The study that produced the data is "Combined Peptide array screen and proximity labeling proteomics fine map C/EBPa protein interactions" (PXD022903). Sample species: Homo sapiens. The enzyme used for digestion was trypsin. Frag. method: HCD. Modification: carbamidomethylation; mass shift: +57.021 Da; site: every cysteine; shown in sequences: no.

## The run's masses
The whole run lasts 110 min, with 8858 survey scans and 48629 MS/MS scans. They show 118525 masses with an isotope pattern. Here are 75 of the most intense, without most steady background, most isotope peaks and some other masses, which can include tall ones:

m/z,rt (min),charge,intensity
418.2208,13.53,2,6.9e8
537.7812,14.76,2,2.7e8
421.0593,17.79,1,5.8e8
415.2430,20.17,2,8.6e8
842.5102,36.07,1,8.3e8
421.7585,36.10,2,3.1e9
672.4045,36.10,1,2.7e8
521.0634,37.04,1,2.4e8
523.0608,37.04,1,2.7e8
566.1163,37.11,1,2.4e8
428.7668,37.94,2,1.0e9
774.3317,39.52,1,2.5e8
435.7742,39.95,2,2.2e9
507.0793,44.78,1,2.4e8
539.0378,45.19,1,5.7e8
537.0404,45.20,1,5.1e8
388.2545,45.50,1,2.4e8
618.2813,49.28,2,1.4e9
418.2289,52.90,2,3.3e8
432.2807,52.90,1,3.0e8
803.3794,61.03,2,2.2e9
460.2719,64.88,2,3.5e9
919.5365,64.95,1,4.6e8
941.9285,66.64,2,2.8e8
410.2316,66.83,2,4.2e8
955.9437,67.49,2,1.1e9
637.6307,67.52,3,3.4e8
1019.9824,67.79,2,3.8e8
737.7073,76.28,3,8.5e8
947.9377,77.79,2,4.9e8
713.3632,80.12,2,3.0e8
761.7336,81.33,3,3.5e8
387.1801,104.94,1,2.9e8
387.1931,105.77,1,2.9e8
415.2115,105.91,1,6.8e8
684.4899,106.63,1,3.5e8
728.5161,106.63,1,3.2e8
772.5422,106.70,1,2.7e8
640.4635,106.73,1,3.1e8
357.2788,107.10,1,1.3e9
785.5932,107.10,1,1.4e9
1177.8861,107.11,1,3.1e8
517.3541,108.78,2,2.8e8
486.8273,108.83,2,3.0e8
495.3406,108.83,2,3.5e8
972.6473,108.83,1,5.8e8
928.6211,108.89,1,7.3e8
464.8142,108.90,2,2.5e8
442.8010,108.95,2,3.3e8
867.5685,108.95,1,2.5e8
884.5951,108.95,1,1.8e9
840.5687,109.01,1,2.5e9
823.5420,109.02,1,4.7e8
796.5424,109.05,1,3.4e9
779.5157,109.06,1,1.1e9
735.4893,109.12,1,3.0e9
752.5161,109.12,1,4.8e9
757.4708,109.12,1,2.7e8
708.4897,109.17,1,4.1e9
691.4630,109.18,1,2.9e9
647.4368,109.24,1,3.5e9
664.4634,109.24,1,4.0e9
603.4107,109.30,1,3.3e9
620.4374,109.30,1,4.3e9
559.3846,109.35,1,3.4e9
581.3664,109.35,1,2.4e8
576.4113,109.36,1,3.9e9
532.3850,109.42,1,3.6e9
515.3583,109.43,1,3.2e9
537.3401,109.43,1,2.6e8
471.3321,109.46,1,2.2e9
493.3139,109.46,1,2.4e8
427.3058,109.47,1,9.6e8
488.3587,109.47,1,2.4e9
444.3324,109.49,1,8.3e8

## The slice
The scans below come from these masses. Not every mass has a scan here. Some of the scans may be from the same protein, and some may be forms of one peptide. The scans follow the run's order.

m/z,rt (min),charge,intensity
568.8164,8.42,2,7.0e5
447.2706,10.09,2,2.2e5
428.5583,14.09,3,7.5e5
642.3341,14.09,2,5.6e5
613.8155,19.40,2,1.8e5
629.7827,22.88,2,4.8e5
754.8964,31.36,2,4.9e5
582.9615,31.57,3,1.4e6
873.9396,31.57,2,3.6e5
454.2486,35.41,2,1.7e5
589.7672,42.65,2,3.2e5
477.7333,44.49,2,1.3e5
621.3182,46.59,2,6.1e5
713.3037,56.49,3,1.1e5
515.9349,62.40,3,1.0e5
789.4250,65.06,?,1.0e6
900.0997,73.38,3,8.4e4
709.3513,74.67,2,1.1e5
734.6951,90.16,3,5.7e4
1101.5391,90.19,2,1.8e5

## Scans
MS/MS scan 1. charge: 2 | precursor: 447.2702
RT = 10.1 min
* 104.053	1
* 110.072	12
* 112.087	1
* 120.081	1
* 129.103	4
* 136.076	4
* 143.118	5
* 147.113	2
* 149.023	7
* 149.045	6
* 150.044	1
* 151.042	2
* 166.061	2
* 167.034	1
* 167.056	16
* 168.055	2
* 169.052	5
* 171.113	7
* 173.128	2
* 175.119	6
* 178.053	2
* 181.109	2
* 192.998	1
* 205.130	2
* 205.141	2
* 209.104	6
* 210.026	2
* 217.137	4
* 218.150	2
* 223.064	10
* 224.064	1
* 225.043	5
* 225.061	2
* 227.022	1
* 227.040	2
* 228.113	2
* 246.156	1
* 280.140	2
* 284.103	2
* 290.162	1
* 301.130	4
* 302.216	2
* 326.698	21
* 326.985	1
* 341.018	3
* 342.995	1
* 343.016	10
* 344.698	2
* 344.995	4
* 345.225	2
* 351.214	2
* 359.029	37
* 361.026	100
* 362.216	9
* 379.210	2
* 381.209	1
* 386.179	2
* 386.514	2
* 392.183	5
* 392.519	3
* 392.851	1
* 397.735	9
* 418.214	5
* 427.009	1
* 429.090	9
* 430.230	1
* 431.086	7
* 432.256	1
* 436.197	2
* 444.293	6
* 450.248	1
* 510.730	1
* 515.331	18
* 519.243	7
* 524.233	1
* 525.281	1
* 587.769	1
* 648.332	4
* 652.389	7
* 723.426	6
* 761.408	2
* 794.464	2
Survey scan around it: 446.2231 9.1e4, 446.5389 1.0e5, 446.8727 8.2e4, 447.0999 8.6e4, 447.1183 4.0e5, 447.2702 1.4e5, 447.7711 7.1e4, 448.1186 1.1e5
Peptide candidates:
1. GLAHQIVR (strong)
Fragment assignments: 175.119 -> y1; 515.331 -> y4; 652.389 -> y5; 326.698 -> y5++; 723.426 -> y6; 362.216 -> y6++; 171.113 -> b2; 379.210 -> b4; 143.118 -> a2; 351.214 -> a4; 450.248 -> internal LAHQ; 110.072 -> H immonium; 112.087 -> R-NH3 immonium

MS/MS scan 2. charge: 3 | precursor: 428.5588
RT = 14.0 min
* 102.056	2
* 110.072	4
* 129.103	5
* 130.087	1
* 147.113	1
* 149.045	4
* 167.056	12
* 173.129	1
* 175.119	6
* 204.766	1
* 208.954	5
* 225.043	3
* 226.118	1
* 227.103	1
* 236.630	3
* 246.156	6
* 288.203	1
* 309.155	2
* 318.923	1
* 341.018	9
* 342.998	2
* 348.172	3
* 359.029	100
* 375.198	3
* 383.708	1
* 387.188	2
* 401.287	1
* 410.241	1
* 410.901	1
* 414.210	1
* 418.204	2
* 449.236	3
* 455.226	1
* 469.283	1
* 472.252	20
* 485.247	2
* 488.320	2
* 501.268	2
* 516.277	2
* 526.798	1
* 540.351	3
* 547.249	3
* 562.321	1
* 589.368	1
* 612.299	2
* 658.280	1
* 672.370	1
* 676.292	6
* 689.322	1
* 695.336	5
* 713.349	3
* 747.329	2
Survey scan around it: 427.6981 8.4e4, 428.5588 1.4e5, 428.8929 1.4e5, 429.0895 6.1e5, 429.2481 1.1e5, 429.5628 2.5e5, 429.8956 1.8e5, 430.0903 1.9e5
Peptide candidates:
1. KEEPQTVPEAR (very strong)
Fragment assignments: 175.119 -> y1; 246.156 -> y2; 375.198 -> y3; 472.252 -> y4; 236.630 -> y4++; 672.370 -> y6; 387.188 -> b3; 612.299 -> b5; 713.349 -> b6; 455.226 -> y4-NH3; 695.336 -> b6-H2O; 348.172 -> b6-H2O++; 102.056 -> E immonium

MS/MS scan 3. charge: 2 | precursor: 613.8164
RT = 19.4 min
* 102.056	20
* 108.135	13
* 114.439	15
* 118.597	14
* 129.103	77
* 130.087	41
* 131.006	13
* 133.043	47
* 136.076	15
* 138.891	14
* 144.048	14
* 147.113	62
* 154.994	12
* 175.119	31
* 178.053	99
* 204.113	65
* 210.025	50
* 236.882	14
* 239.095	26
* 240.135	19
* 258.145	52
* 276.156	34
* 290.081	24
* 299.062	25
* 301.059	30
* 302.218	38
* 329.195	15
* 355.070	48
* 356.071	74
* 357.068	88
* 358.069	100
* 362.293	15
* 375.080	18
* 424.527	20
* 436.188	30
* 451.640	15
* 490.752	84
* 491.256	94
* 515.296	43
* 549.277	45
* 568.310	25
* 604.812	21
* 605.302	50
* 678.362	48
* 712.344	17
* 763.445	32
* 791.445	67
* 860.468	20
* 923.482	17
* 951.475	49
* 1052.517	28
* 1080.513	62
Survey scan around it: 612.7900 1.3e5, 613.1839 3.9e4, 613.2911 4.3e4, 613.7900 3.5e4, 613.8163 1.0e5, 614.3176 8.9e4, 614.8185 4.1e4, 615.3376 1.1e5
Peptide candidates:
1. RGTTVYLCEK (very strong)
Fragment assignments: 147.113 -> y1; 276.156 -> y2; 436.188 -> y3; 549.277 -> y4; 712.344 -> y5; 515.296 -> b5; 678.362 -> b6; 791.445 -> b7; 951.475 -> b8; 1080.513 -> b9; 129.103 -> y1-H2O; 130.087 -> y1-NH3; 258.145 -> y2-H2O; 1052.517 -> y9-H2O; 763.445 -> a7; 923.482 -> a8; 604.812 -> precursor-H2O++; 605.302 -> precursor-NH3++; 102.056 -> E immonium; 133.043 -> C(cam) immonium; 136.076 -> Y immonium

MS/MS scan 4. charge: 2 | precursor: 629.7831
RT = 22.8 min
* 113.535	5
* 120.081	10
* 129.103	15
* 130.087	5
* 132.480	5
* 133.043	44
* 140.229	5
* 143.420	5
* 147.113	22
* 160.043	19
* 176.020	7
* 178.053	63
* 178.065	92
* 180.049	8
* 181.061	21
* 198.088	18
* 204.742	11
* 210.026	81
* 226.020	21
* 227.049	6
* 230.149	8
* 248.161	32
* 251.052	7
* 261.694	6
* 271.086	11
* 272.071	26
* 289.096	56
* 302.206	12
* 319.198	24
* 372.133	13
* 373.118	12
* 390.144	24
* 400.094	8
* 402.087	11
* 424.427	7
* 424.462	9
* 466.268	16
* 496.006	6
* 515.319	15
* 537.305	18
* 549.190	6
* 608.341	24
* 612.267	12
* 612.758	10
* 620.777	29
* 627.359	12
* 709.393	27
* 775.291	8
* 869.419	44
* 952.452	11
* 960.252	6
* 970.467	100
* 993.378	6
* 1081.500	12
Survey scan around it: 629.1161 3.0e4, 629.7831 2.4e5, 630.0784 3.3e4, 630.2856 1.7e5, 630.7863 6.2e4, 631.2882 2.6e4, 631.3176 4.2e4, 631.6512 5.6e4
Peptide candidates:
1. CQTCTAAFATK (very strong)
Fragment assignments: 147.113 -> y1; 248.161 -> y2; 319.198 -> y3; 466.268 -> y4; 537.305 -> y5; 608.341 -> y6; 709.393 -> y7; 869.419 -> y8; 970.467 -> y9; 289.096 -> b2; 390.144 -> b3; 129.103 -> y1-H2O; 130.087 -> y1-NH3; 230.149 -> y2-H2O; 952.452 -> y9-H2O; 1081.500 -> y10-NH3; 271.086 -> b2-H2O; 272.071 -> b2-NH3; 372.133 -> b3-H2O; 373.118 -> b3-NH3; 775.291 -> b7-H2O; 133.043 -> a1; 620.777 -> precursor-H2O++; 120.081 -> F immonium

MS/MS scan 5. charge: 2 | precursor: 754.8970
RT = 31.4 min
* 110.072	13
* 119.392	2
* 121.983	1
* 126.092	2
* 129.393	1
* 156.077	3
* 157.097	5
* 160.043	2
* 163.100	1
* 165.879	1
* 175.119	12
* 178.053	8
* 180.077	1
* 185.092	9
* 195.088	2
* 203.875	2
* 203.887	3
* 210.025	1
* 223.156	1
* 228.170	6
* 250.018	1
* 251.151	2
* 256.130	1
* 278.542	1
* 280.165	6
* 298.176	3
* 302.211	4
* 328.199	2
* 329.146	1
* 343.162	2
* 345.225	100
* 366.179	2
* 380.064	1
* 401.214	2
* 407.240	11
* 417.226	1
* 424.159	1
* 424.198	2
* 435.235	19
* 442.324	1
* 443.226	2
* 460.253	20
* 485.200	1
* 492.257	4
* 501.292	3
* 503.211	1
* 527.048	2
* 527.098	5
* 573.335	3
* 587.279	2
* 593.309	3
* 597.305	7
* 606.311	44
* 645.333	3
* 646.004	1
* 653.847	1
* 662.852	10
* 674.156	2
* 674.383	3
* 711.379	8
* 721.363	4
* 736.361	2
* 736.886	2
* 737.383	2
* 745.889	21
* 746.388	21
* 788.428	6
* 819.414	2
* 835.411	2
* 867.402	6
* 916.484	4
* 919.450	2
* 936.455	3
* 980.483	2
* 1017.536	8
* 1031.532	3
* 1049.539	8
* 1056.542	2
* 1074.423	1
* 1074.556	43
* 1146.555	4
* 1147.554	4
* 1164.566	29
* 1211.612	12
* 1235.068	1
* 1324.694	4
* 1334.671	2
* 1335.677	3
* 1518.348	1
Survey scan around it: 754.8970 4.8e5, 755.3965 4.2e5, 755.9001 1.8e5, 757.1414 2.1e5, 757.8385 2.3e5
Peptide candidates:
1. RRM[+15.9949]QTAGVTGYPR (strong)
Fragment assignments: 175.119 -> y1; 435.235 -> y3; 492.257 -> y4; 593.309 -> y5; 1049.539 -> y10; 460.253 -> b3; 916.484 -> b8; 1017.536 -> b9; 1074.556 -> b10; 1334.671 -> b12; 417.226 -> y3-H2O; 1031.532 -> y10-H2O; 1335.677 -> y12-NH3; 443.226 -> b3-NH3; 1056.542 -> b10-H2O; 745.889 -> precursor-H2O++; 746.388 -> precursor-NH3++

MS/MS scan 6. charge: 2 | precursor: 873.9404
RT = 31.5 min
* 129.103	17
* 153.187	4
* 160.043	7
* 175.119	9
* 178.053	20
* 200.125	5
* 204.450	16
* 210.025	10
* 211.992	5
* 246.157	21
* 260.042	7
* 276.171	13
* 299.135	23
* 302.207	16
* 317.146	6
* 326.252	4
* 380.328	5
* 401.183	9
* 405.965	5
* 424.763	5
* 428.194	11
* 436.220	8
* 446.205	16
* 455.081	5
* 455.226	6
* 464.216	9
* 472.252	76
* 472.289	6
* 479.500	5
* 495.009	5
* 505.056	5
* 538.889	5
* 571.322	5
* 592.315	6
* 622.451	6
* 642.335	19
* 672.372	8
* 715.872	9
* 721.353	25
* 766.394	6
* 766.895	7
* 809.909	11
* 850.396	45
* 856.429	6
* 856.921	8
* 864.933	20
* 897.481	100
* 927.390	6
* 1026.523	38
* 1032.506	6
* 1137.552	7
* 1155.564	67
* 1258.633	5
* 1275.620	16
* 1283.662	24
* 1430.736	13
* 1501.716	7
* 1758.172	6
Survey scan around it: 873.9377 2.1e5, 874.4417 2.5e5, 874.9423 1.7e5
Against scan 2, this peptide measures about 463.21 Da heavier. Shared peaks include scan 2's y1, y2, y4 and y6. Shifted by that mass: that scan's b3 to 850.396 (b8 here).
Peptide candidates:
1. GASTFKEEPQTVPEAR (very strong)
Fragment assignments: 175.119 -> y1; 246.157 -> y2; 472.252 -> y4; 571.322 -> y5; 672.372 -> y6; 897.481 -> y8; 1026.523 -> y9; 1155.564 -> y10; 1283.662 -> y11; 642.335 -> y11++; 1430.736 -> y12; 715.872 -> y12++; 766.394 -> y13++; 809.909 -> y14++; 317.146 -> b4; 464.216 -> b5; 592.315 -> b6; 721.353 -> b7; 850.396 -> b8; 1275.620 -> b12; 1501.716 -> b14; 455.226 -> y4-NH3; 1137.552 -> y10-H2O; 299.135 -> b4-H2O; 446.205 -> b5-H2O; 436.220 -> a5; 864.933 -> precursor-H2O++; 276.171 -> internal FK; 766.895 -> y13++ 13C

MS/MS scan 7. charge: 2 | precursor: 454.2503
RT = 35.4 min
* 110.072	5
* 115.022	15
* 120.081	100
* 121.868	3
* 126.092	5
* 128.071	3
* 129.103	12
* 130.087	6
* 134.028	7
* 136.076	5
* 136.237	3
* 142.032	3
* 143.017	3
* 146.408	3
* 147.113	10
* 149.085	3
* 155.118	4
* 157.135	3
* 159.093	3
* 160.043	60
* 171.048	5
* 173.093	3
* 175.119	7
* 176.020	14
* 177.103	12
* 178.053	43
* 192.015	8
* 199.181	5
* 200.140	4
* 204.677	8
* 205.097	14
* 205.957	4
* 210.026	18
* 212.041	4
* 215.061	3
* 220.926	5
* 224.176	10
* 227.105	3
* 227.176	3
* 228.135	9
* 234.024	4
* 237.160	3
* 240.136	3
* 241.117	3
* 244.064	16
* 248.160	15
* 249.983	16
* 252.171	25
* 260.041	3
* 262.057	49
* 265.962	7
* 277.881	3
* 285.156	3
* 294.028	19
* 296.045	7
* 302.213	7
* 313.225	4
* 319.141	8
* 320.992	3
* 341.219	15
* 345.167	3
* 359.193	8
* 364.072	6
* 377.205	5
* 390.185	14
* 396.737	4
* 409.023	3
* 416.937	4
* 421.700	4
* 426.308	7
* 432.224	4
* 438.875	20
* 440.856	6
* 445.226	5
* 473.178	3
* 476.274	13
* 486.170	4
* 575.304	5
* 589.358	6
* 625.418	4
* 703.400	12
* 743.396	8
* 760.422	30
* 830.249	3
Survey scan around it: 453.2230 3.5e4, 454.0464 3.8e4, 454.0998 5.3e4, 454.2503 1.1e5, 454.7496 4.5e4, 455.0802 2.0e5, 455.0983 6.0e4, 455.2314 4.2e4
Peptide candidates:
1. FGNLVETK (very strong)
Fragment assignments: 147.113 -> y1; 248.160 -> y2; 377.205 -> y3; 476.274 -> y4; 589.358 -> y5; 703.400 -> y6; 760.422 -> y7; 205.097 -> b2; 319.141 -> b3; 432.224 -> b4; 129.103 -> y1-H2O; 130.087 -> y1-NH3; 359.193 -> y3-H2O; 743.396 -> y7-NH3; 177.103 -> a2; 285.156 -> internal GNL; 120.081 -> F immonium

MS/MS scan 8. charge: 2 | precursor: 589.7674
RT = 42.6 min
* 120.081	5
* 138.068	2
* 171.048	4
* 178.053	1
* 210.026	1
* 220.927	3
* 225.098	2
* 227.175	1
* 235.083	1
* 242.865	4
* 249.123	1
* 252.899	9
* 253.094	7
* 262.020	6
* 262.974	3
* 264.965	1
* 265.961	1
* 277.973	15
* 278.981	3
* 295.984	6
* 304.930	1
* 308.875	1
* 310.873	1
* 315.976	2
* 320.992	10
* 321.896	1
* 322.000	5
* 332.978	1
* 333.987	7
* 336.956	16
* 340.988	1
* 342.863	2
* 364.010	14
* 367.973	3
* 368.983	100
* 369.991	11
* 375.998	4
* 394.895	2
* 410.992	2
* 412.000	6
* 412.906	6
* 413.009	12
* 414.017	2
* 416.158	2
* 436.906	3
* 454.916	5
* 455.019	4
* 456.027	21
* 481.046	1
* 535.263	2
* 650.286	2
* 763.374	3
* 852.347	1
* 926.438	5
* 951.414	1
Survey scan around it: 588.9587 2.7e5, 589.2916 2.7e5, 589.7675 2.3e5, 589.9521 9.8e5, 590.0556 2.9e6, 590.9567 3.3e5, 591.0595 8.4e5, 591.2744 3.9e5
Peptide candidates:
1. DHYLDSSWR (strong)
Fragment assignments: 535.263 -> y4; 650.286 -> y5; 763.374 -> y6; 926.438 -> y7; 253.094 -> b2; 416.158 -> b3; 235.083 -> b2-H2O; 225.098 -> a2

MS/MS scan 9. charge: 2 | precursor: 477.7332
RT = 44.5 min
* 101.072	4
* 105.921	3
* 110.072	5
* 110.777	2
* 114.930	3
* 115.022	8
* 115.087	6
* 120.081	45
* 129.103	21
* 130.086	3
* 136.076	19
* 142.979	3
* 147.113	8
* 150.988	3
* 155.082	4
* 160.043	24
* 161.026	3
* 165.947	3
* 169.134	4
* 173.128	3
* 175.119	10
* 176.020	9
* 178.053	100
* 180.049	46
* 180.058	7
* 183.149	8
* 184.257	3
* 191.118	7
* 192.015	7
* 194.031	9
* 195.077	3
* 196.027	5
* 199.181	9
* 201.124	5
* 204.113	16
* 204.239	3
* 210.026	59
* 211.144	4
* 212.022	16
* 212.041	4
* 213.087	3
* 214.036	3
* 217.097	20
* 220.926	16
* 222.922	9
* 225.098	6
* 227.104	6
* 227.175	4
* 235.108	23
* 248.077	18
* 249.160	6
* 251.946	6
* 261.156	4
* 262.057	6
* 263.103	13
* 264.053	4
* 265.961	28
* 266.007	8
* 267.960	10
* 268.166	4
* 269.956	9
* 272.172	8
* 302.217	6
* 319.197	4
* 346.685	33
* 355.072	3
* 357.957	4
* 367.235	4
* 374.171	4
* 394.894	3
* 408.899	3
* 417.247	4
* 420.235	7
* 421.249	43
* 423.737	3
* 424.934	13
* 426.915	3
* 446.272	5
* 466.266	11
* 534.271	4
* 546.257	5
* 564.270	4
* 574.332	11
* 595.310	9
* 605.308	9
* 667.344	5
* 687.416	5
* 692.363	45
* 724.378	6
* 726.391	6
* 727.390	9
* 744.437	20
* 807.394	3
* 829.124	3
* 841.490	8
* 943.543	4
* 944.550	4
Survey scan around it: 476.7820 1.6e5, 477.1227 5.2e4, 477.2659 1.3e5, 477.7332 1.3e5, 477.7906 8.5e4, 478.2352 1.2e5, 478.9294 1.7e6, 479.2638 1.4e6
Peptide candidates:
1. FDPEFTAK (very strong)
Fragment assignments: 147.113 -> y1; 319.197 -> y3; 466.266 -> y4; 595.310 -> y5; 692.363 -> y6; 346.685 -> y6++; 807.394 -> y7; 263.103 -> b2; 129.103 -> y1-H2O; 130.086 -> y1-NH3; 201.124 -> y2-NH3; 235.108 -> a2; 120.081 -> F immonium

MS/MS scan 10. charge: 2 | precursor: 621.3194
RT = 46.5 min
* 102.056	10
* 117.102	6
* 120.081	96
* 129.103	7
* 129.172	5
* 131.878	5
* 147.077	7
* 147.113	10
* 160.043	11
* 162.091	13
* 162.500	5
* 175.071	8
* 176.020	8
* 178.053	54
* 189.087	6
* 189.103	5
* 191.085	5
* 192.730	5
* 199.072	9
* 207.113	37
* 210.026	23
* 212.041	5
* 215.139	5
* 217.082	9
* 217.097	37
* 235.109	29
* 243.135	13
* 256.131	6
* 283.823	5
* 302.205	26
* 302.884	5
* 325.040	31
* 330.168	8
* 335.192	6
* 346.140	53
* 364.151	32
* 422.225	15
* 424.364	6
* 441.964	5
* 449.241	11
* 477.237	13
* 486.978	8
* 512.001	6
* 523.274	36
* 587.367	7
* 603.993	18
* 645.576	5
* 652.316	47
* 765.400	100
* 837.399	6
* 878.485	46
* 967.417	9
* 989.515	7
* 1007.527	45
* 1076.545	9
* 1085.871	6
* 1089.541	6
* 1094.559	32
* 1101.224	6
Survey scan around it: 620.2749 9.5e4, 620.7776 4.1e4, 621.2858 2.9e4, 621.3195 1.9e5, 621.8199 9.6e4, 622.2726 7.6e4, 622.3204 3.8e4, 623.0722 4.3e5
Peptide candidates:
1. FSEILETSSTK (very strong)
Fragment assignments: 147.113 -> y1; 335.192 -> y3; 422.225 -> y4; 523.274 -> y5; 652.316 -> y6; 765.400 -> y7; 878.485 -> y8; 1007.527 -> y9; 1094.559 -> y10; 235.109 -> b2; 364.151 -> b3; 477.237 -> b4; 129.103 -> y1-H2O; 989.515 -> y9-H2O; 1076.545 -> y10-H2O; 217.097 -> b2-H2O; 346.140 -> b3-H2O; 207.113 -> a2; 449.241 -> a4; 147.077 -> internal SS-CO; 175.071 -> internal SS; 189.087 -> internal TS; 199.072 -> internal SE-H2O; 215.139 -> internal EI-CO; 217.082 -> internal SE; 243.135 -> internal EI; 330.168 -> internal SEI; 102.056 -> E immonium; 120.081 -> F immonium

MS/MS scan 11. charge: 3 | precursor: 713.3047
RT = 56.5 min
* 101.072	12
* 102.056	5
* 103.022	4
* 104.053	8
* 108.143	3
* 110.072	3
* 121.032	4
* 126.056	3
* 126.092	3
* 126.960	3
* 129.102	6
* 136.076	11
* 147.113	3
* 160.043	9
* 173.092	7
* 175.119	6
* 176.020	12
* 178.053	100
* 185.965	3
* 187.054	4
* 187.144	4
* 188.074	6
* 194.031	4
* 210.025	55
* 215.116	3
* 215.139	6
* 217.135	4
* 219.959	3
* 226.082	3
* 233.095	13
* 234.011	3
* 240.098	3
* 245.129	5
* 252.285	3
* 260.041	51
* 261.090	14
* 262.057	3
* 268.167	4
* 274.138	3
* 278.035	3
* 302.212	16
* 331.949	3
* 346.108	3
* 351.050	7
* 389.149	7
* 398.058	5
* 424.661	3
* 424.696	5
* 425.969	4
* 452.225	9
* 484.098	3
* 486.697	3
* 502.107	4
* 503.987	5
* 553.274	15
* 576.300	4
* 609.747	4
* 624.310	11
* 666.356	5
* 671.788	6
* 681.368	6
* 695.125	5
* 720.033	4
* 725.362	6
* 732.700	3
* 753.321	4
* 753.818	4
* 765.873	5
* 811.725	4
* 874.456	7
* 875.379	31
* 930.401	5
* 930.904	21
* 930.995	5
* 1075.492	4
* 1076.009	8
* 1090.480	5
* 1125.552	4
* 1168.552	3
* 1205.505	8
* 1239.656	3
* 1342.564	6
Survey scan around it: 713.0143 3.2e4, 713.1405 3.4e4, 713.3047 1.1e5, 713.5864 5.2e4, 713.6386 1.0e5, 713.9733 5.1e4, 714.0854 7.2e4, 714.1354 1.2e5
Peptide candidates:
1. MEQPFYHDDSYTATGYGR (very strong)
Fragment assignments: 175.119 -> y1; 452.225 -> y4; 553.274 -> y5; 624.310 -> y6; 725.362 -> y7; 1090.480 -> y10; 1205.505 -> y11; 1342.564 -> y12; 671.788 -> y12++; 753.321 -> y13++; 875.379 -> y15++; 261.090 -> b2; 389.149 -> b3; 215.116 -> y2-NH3; 930.401 -> y16-H2O++; 930.904 -> y16-NH3++; 233.095 -> a2; 274.138 -> internal TAT; 101.072 -> Q immonium; 102.056 -> E immonium; 104.053 -> M immonium; 110.072 -> H immonium; 136.076 -> Y immonium; 753.818 -> y13++ 13C

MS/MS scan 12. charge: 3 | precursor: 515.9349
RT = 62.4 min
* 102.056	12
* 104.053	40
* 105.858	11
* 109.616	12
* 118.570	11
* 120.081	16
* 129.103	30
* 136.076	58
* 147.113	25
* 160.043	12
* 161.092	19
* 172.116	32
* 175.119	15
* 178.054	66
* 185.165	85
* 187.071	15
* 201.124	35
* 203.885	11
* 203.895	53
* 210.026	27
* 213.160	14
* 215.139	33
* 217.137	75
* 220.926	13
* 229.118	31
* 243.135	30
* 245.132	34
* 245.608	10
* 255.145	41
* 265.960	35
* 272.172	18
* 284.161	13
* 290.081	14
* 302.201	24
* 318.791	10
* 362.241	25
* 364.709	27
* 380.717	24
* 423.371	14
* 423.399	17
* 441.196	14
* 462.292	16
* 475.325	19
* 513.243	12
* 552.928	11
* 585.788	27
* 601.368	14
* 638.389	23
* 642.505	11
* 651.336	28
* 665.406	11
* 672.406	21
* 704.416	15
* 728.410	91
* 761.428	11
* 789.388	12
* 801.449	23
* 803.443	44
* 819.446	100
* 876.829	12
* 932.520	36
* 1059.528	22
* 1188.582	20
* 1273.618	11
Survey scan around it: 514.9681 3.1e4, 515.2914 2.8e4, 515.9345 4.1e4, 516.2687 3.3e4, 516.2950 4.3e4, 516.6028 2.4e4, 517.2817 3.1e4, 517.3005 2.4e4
Peptide candidates:
1. MLLEEEYYLSKK (very strong)
Fragment assignments: 147.113 -> y1; 362.241 -> y3; 475.325 -> y4; 638.389 -> y5; 801.449 -> y6; 1059.528 -> y8; 1188.582 -> y9; 651.336 -> y10++; 245.132 -> b2; 129.103 -> y1-H2O; 585.788 -> y9-H2O++; 217.137 -> a2; 102.056 -> E immonium; 104.053 -> M immonium; 136.076 -> Y immonium

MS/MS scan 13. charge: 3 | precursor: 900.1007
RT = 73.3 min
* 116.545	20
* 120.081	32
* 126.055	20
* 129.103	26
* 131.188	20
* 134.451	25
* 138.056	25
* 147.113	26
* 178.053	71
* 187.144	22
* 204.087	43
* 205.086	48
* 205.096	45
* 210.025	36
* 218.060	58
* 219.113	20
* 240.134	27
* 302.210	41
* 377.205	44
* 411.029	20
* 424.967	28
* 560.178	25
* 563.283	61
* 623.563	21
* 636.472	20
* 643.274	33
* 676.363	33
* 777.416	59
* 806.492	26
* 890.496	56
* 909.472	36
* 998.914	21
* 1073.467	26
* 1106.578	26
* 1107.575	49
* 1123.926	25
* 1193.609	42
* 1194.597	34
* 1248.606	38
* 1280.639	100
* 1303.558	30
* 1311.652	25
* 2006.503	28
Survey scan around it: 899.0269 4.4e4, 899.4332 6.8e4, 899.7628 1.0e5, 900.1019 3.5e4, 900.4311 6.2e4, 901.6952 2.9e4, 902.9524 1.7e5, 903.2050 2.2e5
Peptide candidates:
1. GCLQNEKQDETLSSSEITLWTEK as its M+2 isotope (very strong)
Fragment assignments: 147.113 -> y1; 377.205 -> y3; 563.283 -> y4; 676.363 -> y5; 777.416 -> y6; 890.496 -> y7; 1106.578 -> y9; 1193.609 -> y10; 1280.639 -> y11; 218.060 -> b2; 1073.467 -> b9; 1303.558 -> b11; 129.103 -> y1-H2O; 643.274 -> b11-H2O++; 1107.575 -> y9 13C

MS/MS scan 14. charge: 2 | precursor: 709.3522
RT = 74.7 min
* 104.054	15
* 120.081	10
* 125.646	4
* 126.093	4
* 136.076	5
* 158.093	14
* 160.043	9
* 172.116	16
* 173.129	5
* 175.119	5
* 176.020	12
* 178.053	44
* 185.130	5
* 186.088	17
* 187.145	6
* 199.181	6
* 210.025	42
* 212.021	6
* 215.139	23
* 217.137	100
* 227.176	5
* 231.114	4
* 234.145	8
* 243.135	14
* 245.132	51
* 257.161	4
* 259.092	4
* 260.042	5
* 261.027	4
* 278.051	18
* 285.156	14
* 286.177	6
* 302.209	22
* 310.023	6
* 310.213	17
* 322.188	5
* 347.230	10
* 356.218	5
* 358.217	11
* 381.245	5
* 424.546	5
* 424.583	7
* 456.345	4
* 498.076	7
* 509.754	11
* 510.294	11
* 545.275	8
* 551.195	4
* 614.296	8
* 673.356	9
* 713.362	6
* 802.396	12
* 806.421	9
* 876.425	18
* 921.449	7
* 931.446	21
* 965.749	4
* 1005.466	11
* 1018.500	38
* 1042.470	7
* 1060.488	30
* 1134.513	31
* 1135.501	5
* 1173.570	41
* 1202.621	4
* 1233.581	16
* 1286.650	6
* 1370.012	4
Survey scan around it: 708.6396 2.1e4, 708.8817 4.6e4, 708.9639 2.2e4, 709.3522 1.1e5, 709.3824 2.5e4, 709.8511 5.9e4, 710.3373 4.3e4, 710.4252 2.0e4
Against scan 12, the neutral mass is about 128.09 Da lighter. The peaks in common include scan 12's b2. Moved by the same mass: that scan's y3 to 234.145 (y2 here), y4 to 347.230 (y3 here), y5 to 510.294 (y4 here), y6 to 673.356 (y5 here), y8 to 931.446 (y7 here).
Peptide candidates:
1. MLLEEEYYLSK (very strong)
Fragment assignments: 234.145 -> y2; 347.230 -> y3; 510.294 -> y4; 673.356 -> y5; 802.396 -> y6; 931.446 -> y7; 1060.488 -> y8; 1173.570 -> y9; 1286.650 -> y10; 245.132 -> b2; 358.217 -> b3; 1042.470 -> y8-H2O; 217.137 -> a2; 356.218 -> internal LLE; 104.054 -> M immonium; 136.076 -> Y immonium
Apparently also in the isolation window: NAVEEYVYEFR (2+), giving 175.119 -> y1; 186.088 -> b2; 285.156 -> b3; 322.188 -> y2; 614.296 -> y4; 713.362 -> y5; 876.425 -> y6; 1005.466 -> y7; 1134.513 -> y8; 1233.581 -> y9

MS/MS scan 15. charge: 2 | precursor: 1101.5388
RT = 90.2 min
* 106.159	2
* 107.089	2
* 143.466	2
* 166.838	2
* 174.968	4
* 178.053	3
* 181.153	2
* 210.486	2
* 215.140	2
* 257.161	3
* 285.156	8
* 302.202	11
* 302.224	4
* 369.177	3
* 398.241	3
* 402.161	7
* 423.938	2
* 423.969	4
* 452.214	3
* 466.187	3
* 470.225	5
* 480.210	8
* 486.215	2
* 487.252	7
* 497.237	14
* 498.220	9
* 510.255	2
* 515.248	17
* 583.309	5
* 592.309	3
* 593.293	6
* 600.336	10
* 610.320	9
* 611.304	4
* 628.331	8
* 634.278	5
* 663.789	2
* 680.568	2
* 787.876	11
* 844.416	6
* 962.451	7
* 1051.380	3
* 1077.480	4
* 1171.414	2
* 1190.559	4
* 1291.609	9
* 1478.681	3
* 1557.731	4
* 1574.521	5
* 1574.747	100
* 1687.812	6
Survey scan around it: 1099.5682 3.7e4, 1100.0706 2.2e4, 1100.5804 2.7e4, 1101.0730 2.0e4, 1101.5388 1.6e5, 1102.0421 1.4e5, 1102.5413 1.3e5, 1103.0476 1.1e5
Peptide candidates:
1. TENGLIPWTLDNTISEENR (strong)
Fragment assignments: 634.278 -> y5; 962.451 -> y8; 1077.480 -> y9; 1190.559 -> y10; 1291.609 -> y11; 1574.747 -> y13; 787.876 -> y13++; 1687.812 -> y14; 844.416 -> y14++; 402.161 -> b4; 515.248 -> b5; 628.331 -> b6; 1557.731 -> y13-NH3; 497.237 -> b5-H2O; 498.220 -> b5-NH3; 610.320 -> b6-H2O; 611.304 -> b6-NH3; 487.252 -> a5; 600.336 -> a6; 215.140 -> internal TL; 285.156 -> internal NGL; 398.241 -> internal NGLI

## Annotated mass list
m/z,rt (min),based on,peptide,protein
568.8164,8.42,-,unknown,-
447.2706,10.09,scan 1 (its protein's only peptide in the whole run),GLAHQIVR,C19orf81 (rests on one peptide)
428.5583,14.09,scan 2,KEEPQTVPEAR,JUNB
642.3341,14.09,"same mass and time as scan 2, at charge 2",KEEPQTVPEAR,JUNB
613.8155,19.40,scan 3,RGTTVYLCEK,DIS3
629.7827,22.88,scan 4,CQTCTAAFATK,VEZF1
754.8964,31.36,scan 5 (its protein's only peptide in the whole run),RRM[+15.9949]QTAGVTGYPR,SLC25A42 (rests on one peptide)
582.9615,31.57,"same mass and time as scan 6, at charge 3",GASTFKEEPQTVPEAR,JUNB
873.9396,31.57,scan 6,GASTFKEEPQTVPEAR,JUNB
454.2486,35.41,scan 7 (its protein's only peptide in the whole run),FGNLVETK,PUS7L (rests on one peptide)
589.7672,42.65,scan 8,DHYLDSSWR,MYSM1
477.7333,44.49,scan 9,FDPEFTAK,RPS6KA3 (or a close relative)
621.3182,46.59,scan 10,FSEILETSSTK,BCOR
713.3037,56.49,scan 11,MEQPFYHDDSYTATGYGR,JUNB
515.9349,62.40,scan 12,MLLEEEYYLSKK,MYSM1
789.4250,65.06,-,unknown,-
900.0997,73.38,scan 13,GCLQNEKQDETLSSSEITLWTEK as its M+2 isotope,MYSM1
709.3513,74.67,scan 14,MLLEEEYYLSK,MYSM1
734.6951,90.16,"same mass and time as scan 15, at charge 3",TENGLIPWTLDNTISEENR,MYSM1
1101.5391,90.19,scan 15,TENGLIPWTLDNTISEENR,MYSM1

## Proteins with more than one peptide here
- Scans 2, 6 and 11: 3 peptides of Transcription factor JunB (JUNB, P17275). These scans cover residues 5-22 and 235-250 of its 347 residues.
- Scans 8, 12, 13, 14 and 15: 5 peptides of Deubiquitinase MYSM1 (MYSM1, Q5VVJ2). These scans cover residues 35-62, 68-79 and 278-300 of its 828 residues.